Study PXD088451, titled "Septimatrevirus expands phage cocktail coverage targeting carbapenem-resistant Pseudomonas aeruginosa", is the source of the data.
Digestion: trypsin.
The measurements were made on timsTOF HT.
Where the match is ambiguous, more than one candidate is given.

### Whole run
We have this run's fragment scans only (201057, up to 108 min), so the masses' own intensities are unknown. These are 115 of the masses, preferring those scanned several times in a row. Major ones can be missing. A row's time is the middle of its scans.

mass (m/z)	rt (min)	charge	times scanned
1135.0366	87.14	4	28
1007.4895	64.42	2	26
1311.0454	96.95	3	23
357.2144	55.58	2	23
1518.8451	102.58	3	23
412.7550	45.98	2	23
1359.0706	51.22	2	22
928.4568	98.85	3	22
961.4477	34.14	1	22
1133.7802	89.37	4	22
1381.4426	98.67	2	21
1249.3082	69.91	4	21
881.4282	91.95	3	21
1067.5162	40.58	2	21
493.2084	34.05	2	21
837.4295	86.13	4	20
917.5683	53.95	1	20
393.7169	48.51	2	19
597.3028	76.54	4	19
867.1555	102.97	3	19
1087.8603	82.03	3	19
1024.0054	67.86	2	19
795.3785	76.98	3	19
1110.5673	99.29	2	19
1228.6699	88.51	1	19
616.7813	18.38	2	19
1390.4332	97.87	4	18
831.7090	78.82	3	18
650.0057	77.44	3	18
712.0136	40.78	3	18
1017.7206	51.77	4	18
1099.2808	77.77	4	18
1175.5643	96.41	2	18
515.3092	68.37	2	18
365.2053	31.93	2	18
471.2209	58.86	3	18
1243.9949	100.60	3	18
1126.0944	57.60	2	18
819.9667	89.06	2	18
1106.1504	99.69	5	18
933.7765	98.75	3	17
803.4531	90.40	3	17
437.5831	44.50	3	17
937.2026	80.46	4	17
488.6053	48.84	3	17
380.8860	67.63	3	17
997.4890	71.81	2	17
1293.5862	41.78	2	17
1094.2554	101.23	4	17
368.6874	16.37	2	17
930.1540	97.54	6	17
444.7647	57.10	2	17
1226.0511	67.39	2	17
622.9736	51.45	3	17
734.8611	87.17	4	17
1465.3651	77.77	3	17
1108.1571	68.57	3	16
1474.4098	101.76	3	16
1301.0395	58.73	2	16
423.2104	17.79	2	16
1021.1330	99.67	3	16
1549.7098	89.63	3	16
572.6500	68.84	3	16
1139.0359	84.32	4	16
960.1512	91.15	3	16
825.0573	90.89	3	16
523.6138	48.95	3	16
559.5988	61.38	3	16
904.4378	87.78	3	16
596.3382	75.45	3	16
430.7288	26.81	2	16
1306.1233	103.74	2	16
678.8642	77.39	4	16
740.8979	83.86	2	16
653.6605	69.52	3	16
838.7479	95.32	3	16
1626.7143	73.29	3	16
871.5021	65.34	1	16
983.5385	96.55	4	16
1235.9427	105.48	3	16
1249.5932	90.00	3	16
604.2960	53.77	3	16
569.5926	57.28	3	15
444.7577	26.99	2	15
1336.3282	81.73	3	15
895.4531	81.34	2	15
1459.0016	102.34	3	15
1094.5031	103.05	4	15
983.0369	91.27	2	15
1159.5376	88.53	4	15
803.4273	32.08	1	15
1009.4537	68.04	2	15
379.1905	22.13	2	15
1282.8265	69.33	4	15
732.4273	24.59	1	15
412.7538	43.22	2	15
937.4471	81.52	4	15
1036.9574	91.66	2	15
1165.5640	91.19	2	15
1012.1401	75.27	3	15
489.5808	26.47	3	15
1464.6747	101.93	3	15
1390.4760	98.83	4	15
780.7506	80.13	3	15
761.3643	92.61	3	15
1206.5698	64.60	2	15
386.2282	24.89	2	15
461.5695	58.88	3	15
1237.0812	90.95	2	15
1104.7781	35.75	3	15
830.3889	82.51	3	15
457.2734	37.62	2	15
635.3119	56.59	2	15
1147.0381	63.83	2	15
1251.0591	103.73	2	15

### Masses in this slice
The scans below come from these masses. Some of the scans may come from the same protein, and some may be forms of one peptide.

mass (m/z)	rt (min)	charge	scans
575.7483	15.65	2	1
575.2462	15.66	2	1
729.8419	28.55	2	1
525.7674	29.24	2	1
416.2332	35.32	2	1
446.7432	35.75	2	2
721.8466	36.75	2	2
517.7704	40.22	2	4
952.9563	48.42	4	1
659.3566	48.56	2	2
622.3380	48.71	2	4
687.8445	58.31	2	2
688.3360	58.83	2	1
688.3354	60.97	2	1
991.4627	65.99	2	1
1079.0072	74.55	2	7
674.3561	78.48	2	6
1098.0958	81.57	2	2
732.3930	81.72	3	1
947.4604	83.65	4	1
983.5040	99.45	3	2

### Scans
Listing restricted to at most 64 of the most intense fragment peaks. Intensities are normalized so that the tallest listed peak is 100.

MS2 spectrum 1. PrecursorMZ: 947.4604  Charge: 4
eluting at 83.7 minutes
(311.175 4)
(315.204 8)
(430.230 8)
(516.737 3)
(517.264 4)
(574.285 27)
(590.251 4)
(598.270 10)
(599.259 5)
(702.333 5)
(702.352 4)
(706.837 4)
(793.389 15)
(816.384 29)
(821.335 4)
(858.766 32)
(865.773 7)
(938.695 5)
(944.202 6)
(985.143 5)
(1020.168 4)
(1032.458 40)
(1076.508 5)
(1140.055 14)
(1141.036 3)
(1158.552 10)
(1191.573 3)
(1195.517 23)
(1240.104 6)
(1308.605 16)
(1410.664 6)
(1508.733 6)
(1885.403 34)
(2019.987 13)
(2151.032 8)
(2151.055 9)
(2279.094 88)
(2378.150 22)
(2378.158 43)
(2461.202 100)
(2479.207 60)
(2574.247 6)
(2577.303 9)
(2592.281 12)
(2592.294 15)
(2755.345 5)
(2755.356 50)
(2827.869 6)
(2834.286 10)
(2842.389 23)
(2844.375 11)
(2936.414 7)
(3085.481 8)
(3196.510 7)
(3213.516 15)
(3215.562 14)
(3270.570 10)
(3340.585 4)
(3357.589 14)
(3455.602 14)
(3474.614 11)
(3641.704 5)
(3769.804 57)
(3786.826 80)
Annotated peaks:
| m/z | ion |
|---|---|
| 315.20 | y3 |
| 430.23 | y4 |
| 517.26 | y5 |
| 574.29 | y6 |
| 702.33 | y7 |
| 816.38 | y8 |
| 1032.46 | y10 |
| 516.74 | y10++ |
| 1195.52 | y11 |
| 598.27 | y11++ |
| 1308.61 | y12 |
| 1508.73 | y14 |
| 2019.99 | b18 |
| 2151.03 | b19 |
| 2279.09 | b20 |
| 1140.06 | b20++ |
| 2378.16 | b21 |
| 793.39 | b21+++ |
| 2479.21 | b22 |
| 1240.10 | b22++ |
| 2592.28 | b23 |
| 2755.35 | b24 |
| 2842.39 | b25 |
| 3085.48 | b27 |
| 3213.52 | b28 |
| 3270.57 | b29 |
| 3357.59 | b30 |
| 2461.20 | b22-H2O |
| 2574.25 | b23-H2O |
| 3196.51 | b28-NH3 |
| 3340.59 | b30-NH3 |
| 3455.60 | b31-NH3 |
| 3786.83 | p |
First choice: YNQVSLHAEVSQQVAHDLMQVTLYSENQGSDPAK - 90%

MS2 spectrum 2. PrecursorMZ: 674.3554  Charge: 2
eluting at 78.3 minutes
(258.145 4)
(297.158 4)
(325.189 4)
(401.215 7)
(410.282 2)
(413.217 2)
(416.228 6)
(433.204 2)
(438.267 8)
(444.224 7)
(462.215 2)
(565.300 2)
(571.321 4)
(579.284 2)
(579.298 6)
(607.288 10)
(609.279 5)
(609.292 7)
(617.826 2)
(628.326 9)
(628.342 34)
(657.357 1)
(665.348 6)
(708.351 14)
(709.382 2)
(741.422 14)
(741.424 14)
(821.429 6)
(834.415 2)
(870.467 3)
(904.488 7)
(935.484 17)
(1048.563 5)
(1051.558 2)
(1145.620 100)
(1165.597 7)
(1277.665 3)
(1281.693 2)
Annotated peaks:
| m/z | ion |
|---|---|
| 462.22 | y4 |
| 609.29 | y5 |
| 708.35 | y6 |
| 821.43 | y7 |
| 935.48 | y8 |
| 1048.56 | y9 |
| 1145.62 | y10 |
| 413.22 | b4 |
| 258.15 | y2-H2O |
| 665.35 | p-H2O++ |
| 433.20 | VFAD internal |
| 438.27 | PLNI internal |
First choice: AMPLNIVFADEK - 99%

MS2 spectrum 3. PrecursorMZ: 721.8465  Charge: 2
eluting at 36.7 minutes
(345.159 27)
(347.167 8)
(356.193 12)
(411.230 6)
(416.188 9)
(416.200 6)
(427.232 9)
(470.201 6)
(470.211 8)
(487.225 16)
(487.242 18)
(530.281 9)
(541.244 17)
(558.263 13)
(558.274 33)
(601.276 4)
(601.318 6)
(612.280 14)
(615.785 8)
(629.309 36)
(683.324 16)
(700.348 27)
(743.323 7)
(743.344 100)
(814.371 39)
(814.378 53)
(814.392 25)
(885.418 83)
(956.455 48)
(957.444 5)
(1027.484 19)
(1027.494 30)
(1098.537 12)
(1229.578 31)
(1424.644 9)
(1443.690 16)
Annotated peaks:
| m/z | ion |
|---|---|
| 347.17 | y3 |
| 743.34 | y7 |
| 814.38 | y8 |
| 885.42 | y9 |
| 956.46 | y10 |
| 1027.49 | y11 |
| 1098.54 | y12 |
| 1229.58 | y13 |
| 345.16 | b3 |
| 416.20 | b4 |
| 487.23 | b5 |
| 558.27 | b6 |
| 629.31 | b7 |
| 700.35 | b8 |
| 470.21 | b5-NH3 |
| 541.24 | b6-NH3 |
| 612.28 | b7-NH3 |
| 683.32 | b8-NH3 |
| 601.32 | a7 |
First choice: NVMAAAAAPNNAGDR - 99%

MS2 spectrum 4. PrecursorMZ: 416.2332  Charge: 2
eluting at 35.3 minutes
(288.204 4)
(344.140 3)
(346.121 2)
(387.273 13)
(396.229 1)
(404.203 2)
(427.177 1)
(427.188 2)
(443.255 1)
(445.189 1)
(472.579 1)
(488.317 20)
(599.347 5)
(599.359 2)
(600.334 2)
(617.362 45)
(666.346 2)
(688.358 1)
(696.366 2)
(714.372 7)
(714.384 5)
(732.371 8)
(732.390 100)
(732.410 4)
Annotated peaks:
| m/z | ion |
|---|---|
| 288.20 | y2 |
| 387.27 | y3 |
| 488.32 | y4 |
| 617.36 | y5 |
| 732.39 | y6 |
| 344.14 | b3 |
| 445.19 | b4 |
| 599.35 | y5-H2O |
| 600.33 | y5-NH3 |
| 714.38 | y6-H2O |
| 427.18 | b4-H2O |
First choice: VDETVIR - 99%

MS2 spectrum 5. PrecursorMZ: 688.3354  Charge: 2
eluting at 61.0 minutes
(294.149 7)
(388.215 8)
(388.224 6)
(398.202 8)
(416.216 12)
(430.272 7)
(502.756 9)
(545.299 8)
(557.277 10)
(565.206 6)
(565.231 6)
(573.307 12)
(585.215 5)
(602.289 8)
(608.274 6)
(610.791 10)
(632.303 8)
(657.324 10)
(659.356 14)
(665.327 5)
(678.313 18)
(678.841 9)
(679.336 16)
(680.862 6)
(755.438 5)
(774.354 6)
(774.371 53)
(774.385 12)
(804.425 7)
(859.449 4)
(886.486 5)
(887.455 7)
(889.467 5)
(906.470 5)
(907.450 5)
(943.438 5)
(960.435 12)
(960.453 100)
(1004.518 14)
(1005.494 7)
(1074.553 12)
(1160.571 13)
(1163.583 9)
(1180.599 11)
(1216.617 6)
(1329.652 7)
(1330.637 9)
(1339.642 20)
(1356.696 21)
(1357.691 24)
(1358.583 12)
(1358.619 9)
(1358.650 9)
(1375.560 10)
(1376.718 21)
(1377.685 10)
Annotated peaks:
| m/z | ion |
|---|---|
| 430.27 | y4 |
| 545.30 | y5 |
| 659.36 | y6 |
| 774.37 | y7 |
| 960.45 | y8 |
| 1160.57 | y10 |
| 416.22 | b5 |
| 602.29 | b6 |
| 943.44 | y8-NH3 |
| 398.20 | b5-H2O |
| 679.34 | p-H2O++ |
First choice: GASSLWN(deam)NDALAR - 90%; else GASSLWNN(deam)DALAR - 10%
The doubt is over which residue is modified.

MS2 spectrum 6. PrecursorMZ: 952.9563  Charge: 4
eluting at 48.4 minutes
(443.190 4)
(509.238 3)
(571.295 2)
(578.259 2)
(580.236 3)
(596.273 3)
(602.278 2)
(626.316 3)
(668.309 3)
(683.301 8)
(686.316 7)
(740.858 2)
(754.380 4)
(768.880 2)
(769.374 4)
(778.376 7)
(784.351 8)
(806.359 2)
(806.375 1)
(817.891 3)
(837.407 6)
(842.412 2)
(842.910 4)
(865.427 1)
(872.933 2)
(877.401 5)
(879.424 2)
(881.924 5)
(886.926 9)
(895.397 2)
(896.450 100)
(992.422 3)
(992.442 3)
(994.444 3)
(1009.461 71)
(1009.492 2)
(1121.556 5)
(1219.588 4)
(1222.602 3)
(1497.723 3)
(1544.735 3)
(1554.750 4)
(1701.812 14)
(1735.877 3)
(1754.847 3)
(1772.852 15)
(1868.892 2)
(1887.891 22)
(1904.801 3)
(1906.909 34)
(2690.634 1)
Annotated peaks: none made
First choice: not identified

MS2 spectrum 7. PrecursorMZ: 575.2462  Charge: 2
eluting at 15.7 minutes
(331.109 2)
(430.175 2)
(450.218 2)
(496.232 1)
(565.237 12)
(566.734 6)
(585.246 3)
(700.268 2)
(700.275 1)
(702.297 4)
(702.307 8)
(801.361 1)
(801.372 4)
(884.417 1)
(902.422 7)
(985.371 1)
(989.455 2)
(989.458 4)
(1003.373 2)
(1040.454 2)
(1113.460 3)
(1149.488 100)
Annotated peaks:
| m/z | ion |
|---|---|
| 450.22 | y4 |
| 702.31 | y6 |
| 801.37 | y7 |
| 902.42 | y8 |
| 989.46 | y9 |
| 585.25 | b5 |
| 700.28 | b6 |
| 1003.37 | b9 |
| 884.42 | y8-H2O |
| 331.11 | b3-H2O |
| 430.18 | b4-H2O |
| 985.37 | b9-H2O |
| 566.73 | p-NH3++ |
| 1149.49 | p |
First choice: C(cam)STVHDSSEK - 99%

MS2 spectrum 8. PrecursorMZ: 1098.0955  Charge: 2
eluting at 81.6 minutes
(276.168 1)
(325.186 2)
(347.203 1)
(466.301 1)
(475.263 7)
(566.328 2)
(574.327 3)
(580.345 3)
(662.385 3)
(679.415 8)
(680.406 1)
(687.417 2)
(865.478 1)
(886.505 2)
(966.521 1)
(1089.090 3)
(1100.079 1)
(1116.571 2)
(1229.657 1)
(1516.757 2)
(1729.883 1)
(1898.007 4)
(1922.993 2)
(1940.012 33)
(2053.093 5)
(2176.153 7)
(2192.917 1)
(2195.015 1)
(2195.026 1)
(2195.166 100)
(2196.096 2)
Annotated peaks:
| m/z | ion |
|---|---|
| 276.17 | y2 |
| 347.20 | y3 |
| 475.26 | y4 |
| 574.33 | y5 |
| 687.42 | y6 |
| 886.51 | y8 |
| 1116.57 | y10 |
| 1229.66 | y11 |
| 1516.76 | y14 |
| 1729.88 | y16 |
| 1940.01 | y18 |
| 2053.09 | y19 |
| 466.30 | b5 |
| 580.35 | b6 |
| 679.42 | b7 |
| 865.48 | b9 |
| 966.52 | b10 |
| 1922.99 | y18-NH3 |
| 662.39 | b7-NH3 |
| 1089.09 | p-H2O++ |
| 2195.17 | p |
| 325.19 | PLN internal |
First choice: AALPLNVGETIDDQALVQATR - 99%

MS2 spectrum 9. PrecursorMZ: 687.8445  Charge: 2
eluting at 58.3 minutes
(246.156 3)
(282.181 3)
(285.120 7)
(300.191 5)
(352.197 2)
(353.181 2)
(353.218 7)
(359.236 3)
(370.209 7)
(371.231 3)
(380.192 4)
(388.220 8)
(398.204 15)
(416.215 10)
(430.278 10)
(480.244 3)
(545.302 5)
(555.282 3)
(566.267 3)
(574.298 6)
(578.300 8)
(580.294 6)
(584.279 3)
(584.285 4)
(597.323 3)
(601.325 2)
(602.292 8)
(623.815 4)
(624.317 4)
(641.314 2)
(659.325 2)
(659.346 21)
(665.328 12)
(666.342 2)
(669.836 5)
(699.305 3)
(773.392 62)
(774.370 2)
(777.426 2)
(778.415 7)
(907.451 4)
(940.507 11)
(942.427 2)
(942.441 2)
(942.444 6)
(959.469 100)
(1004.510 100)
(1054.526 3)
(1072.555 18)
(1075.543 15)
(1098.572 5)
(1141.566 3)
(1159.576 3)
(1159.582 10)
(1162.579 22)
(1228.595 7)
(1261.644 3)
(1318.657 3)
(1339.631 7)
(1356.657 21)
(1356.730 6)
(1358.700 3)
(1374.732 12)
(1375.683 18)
Relative to scan 5, the neutral mass is about 0.98 Da lighter. Shared peaks include that scan's b5, b6, y4, y5 and y6. Shifted by that mass: scan 5's y7 to 773.39, y8 to 959.47, y10 to 1159.58.
Annotated peaks:
| m/z | ion |
|---|---|
| 246.16 | y2 |
| 359.24 | y3 |
| 430.28 | y4 |
| 545.30 | y5 |
| 659.35 | y6 |
| 773.39 | y7 |
| 959.47 | y8 |
| 480.24 | y8++ |
| 1072.56 | y9 |
| 1159.58 | y10 |
| 580.29 | y10++ |
| 623.82 | y11++ |
| 659.33 | y12++ |
| 416.22 | b5 |
| 602.29 | b6 |
| 942.44 | y8-NH3 |
| 1054.53 | y9-H2O |
| 1141.57 | y10-H2O |
| 1228.60 | y11-H2O |
| 285.12 | b4-H2O |
| 398.20 | b5-H2O |
| 584.29 | b6-H2O |
| 699.31 | b7-NH3 |
| 388.22 | a5 |
| 574.30 | a6 |
| 624.32 | y11++ isotope |
First choice: GASSLWNNDALAR - 99%
Further peaks fit a co-eluting peptide: IVSAPELSGVQM(ox)K (2+, m/z 687.87): b3 300.19, b4 371.23, y5 578.30, b6 597.32, y6 665.33, y7 778.42, y8 907.45, y9 1004.51, y10 1075.54, y11 1162.58, y12 1261.64

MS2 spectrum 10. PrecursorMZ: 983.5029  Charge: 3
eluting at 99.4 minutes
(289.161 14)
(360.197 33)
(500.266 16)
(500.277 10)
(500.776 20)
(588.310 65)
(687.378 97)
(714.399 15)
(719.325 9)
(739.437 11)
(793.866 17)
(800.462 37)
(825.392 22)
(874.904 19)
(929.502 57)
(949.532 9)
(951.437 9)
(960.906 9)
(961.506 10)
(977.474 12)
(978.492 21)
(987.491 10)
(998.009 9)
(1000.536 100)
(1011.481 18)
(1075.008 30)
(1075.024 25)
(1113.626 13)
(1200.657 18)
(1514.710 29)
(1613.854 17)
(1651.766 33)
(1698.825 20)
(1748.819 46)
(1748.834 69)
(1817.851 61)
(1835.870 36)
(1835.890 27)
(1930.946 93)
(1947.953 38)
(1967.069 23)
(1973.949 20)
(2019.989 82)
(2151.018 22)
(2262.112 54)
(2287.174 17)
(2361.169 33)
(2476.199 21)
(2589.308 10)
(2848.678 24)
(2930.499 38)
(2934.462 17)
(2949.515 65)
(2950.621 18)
Annotated peaks:
| m/z | ion |
|---|---|
| 289.16 | y2 |
| 360.20 | y3 |
| 588.31 | y5 |
| 687.38 | y6 |
| 800.46 | y7 |
| 929.50 | y8 |
| 1000.54 | y9 |
| 500.78 | y9++ |
| 1113.63 | y10 |
| 1200.66 | y11 |
| 714.40 | y13++ |
| 1613.85 | y15 |
| 998.01 | y18++ |
| 500.28 | b5 |
| 825.39 | b14++ |
| 1748.83 | b15 |
| 874.90 | b15++ |
| 1835.87 | b16 |
| 2019.99 | b18 |
| 1075.02 | b19++ |
| 2262.11 | b20 |
| 2361.17 | b21 |
| 2476.20 | b22 |
| 2589.31 | b23 |
| 1817.85 | b16-H2O |
| 1930.95 | b17-H2O |
First choice: AVLESYYQHMLGEQVSLAELVDLANR - 99%

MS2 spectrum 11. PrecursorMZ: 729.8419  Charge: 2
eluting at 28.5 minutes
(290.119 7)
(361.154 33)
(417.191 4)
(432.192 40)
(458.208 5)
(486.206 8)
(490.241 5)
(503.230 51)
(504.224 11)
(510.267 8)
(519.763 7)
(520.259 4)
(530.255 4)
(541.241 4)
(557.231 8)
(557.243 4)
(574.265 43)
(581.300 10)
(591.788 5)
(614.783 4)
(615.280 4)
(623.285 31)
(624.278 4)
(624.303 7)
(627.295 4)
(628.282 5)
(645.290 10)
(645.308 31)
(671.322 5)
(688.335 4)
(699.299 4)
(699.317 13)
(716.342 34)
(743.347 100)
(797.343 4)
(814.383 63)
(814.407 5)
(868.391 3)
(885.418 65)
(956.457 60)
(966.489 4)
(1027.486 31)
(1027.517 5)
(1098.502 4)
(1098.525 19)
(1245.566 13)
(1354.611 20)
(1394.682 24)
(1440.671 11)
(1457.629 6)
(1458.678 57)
Against scan 3, this peptide measures about 15.99 Da heavier. Shared peaks include that scan's y7, y8, y9, y10, y11 and y12. Shifted by that mass: that scan's b3 to 361.15, b4 to 432.19, b6 to 574.27, b7 to 645.31, b8 to 716.34.
Annotated peaks:
| m/z | ion |
|---|---|
| 743.35 | y7 |
| 814.38 | y8 |
| 885.42 | y9 |
| 956.46 | y10 |
| 1027.49 | y11 |
| 1098.53 | y12 |
| 1245.57 | y13 |
| 623.29 | y13++ |
| 361.15 | b3 |
| 432.19 | b4 |
| 503.23 | b5 |
| 574.27 | b6 |
| 645.31 | b7 |
| 716.34 | b8 |
| 868.39 | y9-NH3 |
| 486.21 | b5-NH3 |
| 510.27 | b6-CH4SO |
| 557.24 | b6-NH3 |
| 627.30 | b7-H2O |
| 628.28 | b7-NH3 |
| 699.32 | b8-NH3 |
| 1458.68 | p |
| 290.12 | M(ox)AA internal |
First choice: NVM(ox)AAAAAPNNAGDR - 99%

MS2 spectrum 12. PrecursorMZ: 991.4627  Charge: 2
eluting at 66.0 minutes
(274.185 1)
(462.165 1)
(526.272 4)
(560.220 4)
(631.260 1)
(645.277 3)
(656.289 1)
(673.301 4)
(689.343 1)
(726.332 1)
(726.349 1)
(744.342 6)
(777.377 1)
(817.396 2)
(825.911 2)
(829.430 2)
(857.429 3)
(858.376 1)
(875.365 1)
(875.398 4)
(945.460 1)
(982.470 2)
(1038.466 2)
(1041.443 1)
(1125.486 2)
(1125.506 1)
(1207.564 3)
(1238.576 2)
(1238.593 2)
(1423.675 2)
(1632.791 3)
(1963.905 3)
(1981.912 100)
Annotated peaks:
| m/z | ion |
|---|---|
| 274.19 | y2 |
| 526.27 | y4 |
| 689.34 | y5 |
| 875.40 | y7 |
| 1038.47 | y8 |
| 1125.49 | y9 |
| 1238.58 | y10 |
| 825.91 | y14++ |
| 560.22 | b5 |
| 673.30 | b6 |
| 744.34 | b7 |
| 857.43 | b8 |
| 858.38 | y7-NH3 |
| 1632.79 | y14-H2O |
| 817.40 | y14-NH3++ |
| 726.33 | b7-H2O |
| 829.43 | a8 |
| 982.47 | p-H2O++ |
| 1981.91 | p |
First choice: TDDVELALSYGEYHDVR - 99%

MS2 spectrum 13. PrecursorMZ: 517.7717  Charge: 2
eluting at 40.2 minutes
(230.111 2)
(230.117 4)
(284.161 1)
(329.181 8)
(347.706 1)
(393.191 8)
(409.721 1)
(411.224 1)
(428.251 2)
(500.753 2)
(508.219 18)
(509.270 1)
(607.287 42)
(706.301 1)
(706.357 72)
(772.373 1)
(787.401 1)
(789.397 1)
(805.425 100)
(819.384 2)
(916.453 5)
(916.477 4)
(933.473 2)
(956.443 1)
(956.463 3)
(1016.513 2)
Annotated peaks:
| m/z | ion |
|---|---|
| 393.19 | y3 |
| 508.22 | y4 |
| 607.29 | y5 |
| 706.36 | y6 |
| 805.43 | y7 |
| 933.47 | y8 |
| 230.11 | b2 |
| 329.18 | b3 |
| 428.25 | b4 |
| 916.45 | y8-NH3 |
| 411.22 | b4-NH3 |
First choice: TQVVVDSMR - 99%

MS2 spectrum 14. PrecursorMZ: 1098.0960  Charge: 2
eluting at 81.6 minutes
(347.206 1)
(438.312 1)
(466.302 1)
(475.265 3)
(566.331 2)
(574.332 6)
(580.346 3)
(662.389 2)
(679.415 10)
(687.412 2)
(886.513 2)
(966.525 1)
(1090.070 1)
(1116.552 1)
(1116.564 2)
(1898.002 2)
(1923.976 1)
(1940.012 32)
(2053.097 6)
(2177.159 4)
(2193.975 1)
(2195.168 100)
Same precursor as scan 8 and at about the same time. Shared peaks include that scan's y3, y4, y5, y6, y8, y10, y18 and y19.
Annotated peaks:
| m/z | ion |
|---|---|
| 347.21 | y3 |
| 475.27 | y4 |
| 574.33 | y5 |
| 687.41 | y6 |
| 886.51 | y8 |
| 1116.56 | y10 |
| 1940.01 | y18 |
| 2053.10 | y19 |
| 466.30 | b5 |
| 580.35 | b6 |
| 679.42 | b7 |
| 966.53 | b10 |
| 662.39 | b7-NH3 |
| 438.31 | a5 |
| 2195.17 | p |
First choice: AALPLNVGETIDDQALVQATR - 99%

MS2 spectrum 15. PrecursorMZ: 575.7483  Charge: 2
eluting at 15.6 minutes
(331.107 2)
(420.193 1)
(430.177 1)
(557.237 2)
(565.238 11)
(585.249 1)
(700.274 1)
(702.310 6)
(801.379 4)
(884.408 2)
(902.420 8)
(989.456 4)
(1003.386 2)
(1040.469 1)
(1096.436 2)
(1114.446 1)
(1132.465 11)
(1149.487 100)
Annotated peaks:
| m/z | ion |
|---|---|
| 702.31 | y6 |
| 801.38 | y7 |
| 902.42 | y8 |
| 989.46 | y9 |
| 585.25 | b5 |
| 700.27 | b6 |
| 1003.39 | b9 |
| 884.41 | y8-H2O |
| 331.11 | b3-H2O |
| 430.18 | b4-H2O |
| 1149.49 | p |
First choice: C(cam)STVHDSSEK at M+1 - 99%

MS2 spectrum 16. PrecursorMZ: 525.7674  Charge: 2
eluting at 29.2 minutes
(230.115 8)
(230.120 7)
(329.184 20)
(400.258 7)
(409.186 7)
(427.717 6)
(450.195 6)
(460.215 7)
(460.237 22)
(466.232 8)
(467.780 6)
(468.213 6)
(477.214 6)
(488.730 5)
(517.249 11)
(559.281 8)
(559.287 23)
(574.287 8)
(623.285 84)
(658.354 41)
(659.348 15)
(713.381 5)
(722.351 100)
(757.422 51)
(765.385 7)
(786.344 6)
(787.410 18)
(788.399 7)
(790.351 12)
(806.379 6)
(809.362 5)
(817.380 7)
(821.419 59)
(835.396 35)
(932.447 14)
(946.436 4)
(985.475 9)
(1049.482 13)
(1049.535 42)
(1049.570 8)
Relative to scan 13, the neutral mass is about 15.99 Da heavier. Recurring here: scan 13's b2 and b3. Shifted by that mass: that scan's y3 to 409.19, y5 to 623.29, y6 to 722.35, y7 to 821.42.
Annotated peaks:
| m/z | ion |
|---|---|
| 409.19 | y3 |
| 623.29 | y5 |
| 722.35 | y6 |
| 821.42 | y7 |
| 230.12 | b2 |
| 329.18 | b3 |
| 460.22 | y4-CH4SO |
| 559.29 | y5-CH4SO |
| 658.35 | y6-CH4SO |
| 757.42 | y7-CH4SO |
| 932.45 | y8-NH3 |
| 466.23 | y8-H2O++ |
| 517.25 | p-NH3++ |
First choice: TQVVVDSM(ox)R - 95%

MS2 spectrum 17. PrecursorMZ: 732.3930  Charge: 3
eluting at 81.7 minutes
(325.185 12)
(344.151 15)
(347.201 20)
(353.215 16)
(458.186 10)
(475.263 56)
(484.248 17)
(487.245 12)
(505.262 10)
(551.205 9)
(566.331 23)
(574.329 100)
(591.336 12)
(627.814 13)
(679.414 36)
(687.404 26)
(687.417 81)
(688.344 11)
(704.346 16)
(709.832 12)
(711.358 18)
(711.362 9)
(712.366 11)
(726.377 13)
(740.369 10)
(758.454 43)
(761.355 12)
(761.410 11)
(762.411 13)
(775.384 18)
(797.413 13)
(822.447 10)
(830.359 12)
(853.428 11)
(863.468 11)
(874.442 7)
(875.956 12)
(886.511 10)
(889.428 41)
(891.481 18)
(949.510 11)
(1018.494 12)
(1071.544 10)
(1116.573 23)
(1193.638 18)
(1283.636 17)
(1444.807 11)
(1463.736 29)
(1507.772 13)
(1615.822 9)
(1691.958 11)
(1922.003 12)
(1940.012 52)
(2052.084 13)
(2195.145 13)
Same neutral mass as scan 8, in a different charge state and at about the same time. The peaks in common include that scan's b7, y3, y4, y5, y6, y8, y10 and y18.
Annotated peaks:
| m/z | ion |
|---|---|
| 347.20 | y3 |
| 475.26 | y4 |
| 574.33 | y5 |
| 687.42 | y6 |
| 758.45 | y7 |
| 886.51 | y8 |
| 1116.57 | y10 |
| 1615.82 | y15 |
| 1940.01 | y18 |
| 353.22 | b4 |
| 679.41 | b7 |
| 1922.00 | y18-H2O |
| 949.51 | b10-NH3 |
| 325.19 | PLN internal |
First choice: AALPLNVGETIDDQALVQATR - 99%

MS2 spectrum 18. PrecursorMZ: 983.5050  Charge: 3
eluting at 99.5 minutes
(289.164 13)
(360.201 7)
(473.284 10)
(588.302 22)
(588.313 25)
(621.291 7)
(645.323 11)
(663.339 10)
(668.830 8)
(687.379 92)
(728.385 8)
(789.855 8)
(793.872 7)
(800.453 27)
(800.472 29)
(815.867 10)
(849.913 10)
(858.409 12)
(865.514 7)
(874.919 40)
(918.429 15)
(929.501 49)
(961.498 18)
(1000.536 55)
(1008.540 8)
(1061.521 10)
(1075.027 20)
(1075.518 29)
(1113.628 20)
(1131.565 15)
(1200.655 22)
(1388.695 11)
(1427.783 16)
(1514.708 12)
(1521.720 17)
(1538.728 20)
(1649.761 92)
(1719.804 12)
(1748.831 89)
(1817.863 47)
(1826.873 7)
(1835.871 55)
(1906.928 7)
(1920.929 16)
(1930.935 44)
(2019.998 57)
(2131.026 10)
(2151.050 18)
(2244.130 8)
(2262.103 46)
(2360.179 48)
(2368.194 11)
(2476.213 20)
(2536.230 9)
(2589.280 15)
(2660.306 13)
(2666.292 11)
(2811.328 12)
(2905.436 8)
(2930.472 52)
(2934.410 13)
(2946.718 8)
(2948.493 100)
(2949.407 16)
Same precursor as scan 10 and at about the same time. The peaks in common include that scan's y3, y5, y6, y7, y8, y9, y10 and y11.
Annotated peaks:
| m/z | ion |
|---|---|
| 289.16 | y2 |
| 360.20 | y3 |
| 473.28 | y4 |
| 588.31 | y5 |
| 687.38 | y6 |
| 800.45 | y7 |
| 929.50 | y8 |
| 1000.54 | y9 |
| 1113.63 | y10 |
| 1200.66 | y11 |
| 1427.78 | y13 |
| 2536.23 | y22 |
| 663.34 | b6 |
| 1521.72 | b13 |
| 1649.76 | b14 |
| 1748.83 | b15 |
| 874.92 | b15++ |
| 1835.87 | b16 |
| 918.43 | b16++ |
| 2020.00 | b18 |
| 1075.03 | b19++ |
| 2262.10 | b20 |
| 1131.57 | b20++ |
| 2476.21 | b22 |
| 2589.28 | b23 |
| 2660.31 | b24 |
| 645.32 | b6-H2O |
| 1817.86 | b16-H2O |
| 1930.94 | b17-H2O |
| 2131.03 | b19-H2O |
| 2244.13 | b20-H2O |
| 2948.49 | p |
First choice: AVLESYYQHMLGEQVSLAELVDLANR - 99%

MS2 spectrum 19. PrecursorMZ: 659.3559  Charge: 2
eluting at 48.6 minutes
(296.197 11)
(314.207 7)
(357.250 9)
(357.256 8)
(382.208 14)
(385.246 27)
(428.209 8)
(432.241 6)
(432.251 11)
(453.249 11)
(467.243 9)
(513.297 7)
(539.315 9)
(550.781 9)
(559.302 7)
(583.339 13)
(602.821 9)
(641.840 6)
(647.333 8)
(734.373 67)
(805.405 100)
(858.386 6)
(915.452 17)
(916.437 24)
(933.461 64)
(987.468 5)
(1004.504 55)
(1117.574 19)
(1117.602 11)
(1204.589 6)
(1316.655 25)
Annotated peaks:
| m/z | ion |
|---|---|
| 432.24 | y4 |
| 647.33 | y6 |
| 734.37 | y7 |
| 805.41 | y8 |
| 933.46 | y9 |
| 467.24 | y9++ |
| 1004.50 | y10 |
| 1117.57 | y11 |
| 559.30 | y11++ |
| 602.82 | y12++ |
| 314.21 | b3 |
| 385.25 | b4 |
| 513.30 | b5 |
| 915.45 | y9-H2O |
| 916.44 | y9-NH3 |
| 987.47 | y10-NH3 |
| 550.78 | y11-NH3++ |
| 296.20 | b3-H2O |
| 357.25 | a4 |
First choice: LSLAQASSQGDLK - 99%

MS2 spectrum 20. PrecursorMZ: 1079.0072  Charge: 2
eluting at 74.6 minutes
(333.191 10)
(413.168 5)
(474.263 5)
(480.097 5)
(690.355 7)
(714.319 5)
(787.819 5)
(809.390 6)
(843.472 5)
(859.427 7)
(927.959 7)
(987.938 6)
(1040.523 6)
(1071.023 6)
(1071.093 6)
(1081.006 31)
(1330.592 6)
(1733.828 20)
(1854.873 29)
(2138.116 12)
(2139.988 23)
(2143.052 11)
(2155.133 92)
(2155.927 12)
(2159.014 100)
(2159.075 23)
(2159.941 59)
Annotated peaks:
| m/z | ion |
|---|---|
| 333.19 | y3 |
| 690.36 | y7 |
| 1330.59 | y12 |
| 1854.87 | y16 |
| 927.96 | y16++ |
| 714.32 | b7 |
| 809.39 | b8-H2O |
First choice: SGSAPQWLYDNTFANATSAR - 80%; else none of these - 20%

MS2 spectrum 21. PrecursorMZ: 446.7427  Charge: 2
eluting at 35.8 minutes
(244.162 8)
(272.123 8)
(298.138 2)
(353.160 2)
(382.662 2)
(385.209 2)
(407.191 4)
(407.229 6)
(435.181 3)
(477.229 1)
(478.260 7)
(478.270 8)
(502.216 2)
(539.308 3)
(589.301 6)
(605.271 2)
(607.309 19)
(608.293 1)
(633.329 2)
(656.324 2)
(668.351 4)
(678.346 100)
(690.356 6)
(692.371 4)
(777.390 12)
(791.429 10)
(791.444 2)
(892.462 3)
Annotated peaks:
| m/z | ion |
|---|---|
| 407.23 | y3 |
| 478.27 | y4 |
| 607.31 | y5 |
| 678.35 | y6 |
| 791.43 | y7 |
| 589.30 | y5-H2O |
| 272.12 | AEA internal |
| 385.21 | LAEA internal |
First choice: TLAEAYPK - 99%

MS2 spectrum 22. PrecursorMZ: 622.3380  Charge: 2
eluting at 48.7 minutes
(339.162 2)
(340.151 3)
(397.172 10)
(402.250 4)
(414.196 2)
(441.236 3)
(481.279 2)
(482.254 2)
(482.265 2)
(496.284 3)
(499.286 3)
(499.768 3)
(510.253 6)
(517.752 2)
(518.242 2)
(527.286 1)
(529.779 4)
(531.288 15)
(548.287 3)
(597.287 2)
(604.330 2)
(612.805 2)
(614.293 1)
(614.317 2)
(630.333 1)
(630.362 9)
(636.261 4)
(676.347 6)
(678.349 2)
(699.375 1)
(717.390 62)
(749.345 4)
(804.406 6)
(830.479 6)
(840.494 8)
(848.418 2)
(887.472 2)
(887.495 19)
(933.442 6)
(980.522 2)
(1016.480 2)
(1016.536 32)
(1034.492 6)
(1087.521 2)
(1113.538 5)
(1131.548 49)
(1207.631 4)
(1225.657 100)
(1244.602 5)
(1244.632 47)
Annotated peaks:
| m/z | ion |
|---|---|
| 402.25 | y3 |
| 531.29 | y4 |
| 630.36 | y5 |
| 717.39 | y6 |
| 830.48 | y7 |
| 887.50 | y8 |
| 1016.54 | y9 |
| 414.20 | b4 |
| 527.29 | b5 |
| 614.32 | b6 |
| 699.38 | y6-H2O |
| 499.77 | y9-H2O++ |
| 339.16 | b3-H2O |
| 340.15 | b3-NH3 |
| 397.17 | b4-NH3 |
| 510.25 | b5-NH3 |
| 597.29 | b6-NH3 |
| 499.29 | a5 |
First choice: QVEGLSVEQVR - 99%
Further peaks fit a co-eluting peptide: IPTEQQMLER (2+, m/z 622.82): b4 441.24, y4 548.29, y5 676.35, y6 804.41, y8 1034.49, y9 1131.55

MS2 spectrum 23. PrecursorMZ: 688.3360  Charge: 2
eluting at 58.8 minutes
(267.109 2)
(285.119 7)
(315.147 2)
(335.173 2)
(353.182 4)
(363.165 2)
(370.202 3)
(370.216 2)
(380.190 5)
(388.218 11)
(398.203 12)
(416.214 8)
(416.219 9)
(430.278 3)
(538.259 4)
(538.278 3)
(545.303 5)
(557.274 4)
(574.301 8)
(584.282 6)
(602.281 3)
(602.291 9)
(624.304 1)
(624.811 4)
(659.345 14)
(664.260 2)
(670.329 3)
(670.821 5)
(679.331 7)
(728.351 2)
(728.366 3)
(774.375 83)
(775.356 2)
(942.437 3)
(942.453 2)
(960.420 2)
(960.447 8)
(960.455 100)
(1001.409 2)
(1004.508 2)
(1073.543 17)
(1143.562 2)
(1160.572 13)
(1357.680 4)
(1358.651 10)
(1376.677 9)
The same precursor as scan 5, but 2 min earlier. The peaks in common include that scan's b5, b6, y4, y5, y6, y7, y8 and y10.
Annotated peaks:
| m/z | ion |
|---|---|
| 430.28 | y4 |
| 545.30 | y5 |
| 659.35 | y6 |
| 774.38 | y7 |
| 960.46 | y8 |
| 1073.54 | y9 |
| 1160.57 | y10 |
| 624.30 | y11++ |
| 416.21 | b5 |
| 602.29 | b6 |
| 942.44 | y8-H2O |
| 285.12 | b4-H2O |
| 398.20 | b5-H2O |
| 584.28 | b6-H2O |
| 388.22 | a5 |
| 574.30 | a6 |
| 679.33 | p-H2O++ |
First choice: GASSLWN(deam)NDALAR - 98%

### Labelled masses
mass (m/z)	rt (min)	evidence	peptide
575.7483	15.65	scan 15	C(cam)STVHDSSEK at M+1
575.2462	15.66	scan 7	C(cam)STVHDSSEK
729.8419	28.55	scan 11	NVM(ox)AAAAAPNNAGDR
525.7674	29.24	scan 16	TQVVVDSM(ox)R
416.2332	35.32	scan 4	VDETVIR
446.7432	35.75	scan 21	TLAEAYPK
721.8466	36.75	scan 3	NVMAAAAAPNNAGDR
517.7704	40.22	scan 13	TQVVVDSMR
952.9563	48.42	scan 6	unknown
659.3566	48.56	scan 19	LSLAQASSQGDLK
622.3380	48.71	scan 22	QVEGLSVEQVR
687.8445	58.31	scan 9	GASSLWNNDALAR
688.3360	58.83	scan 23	GASSLWN(deam)NDALAR
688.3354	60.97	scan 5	GASSLWN(deam)NDALAR (site uncertain)
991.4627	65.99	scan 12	TDDVELALSYGEYHDVR
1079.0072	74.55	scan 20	SGSAPQWLYDNTFANATSAR (uncertain)
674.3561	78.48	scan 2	AMPLNIVFADEK
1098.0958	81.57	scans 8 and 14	AALPLNVGETIDDQALVQATR
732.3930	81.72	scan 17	AALPLNVGETIDDQALVQATR
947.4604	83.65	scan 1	YNQVSLHAEVSQQVAHDLMQVTLYSENQGSDPAK
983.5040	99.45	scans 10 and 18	AVLESYYQHMLGEQVSLAELVDLANR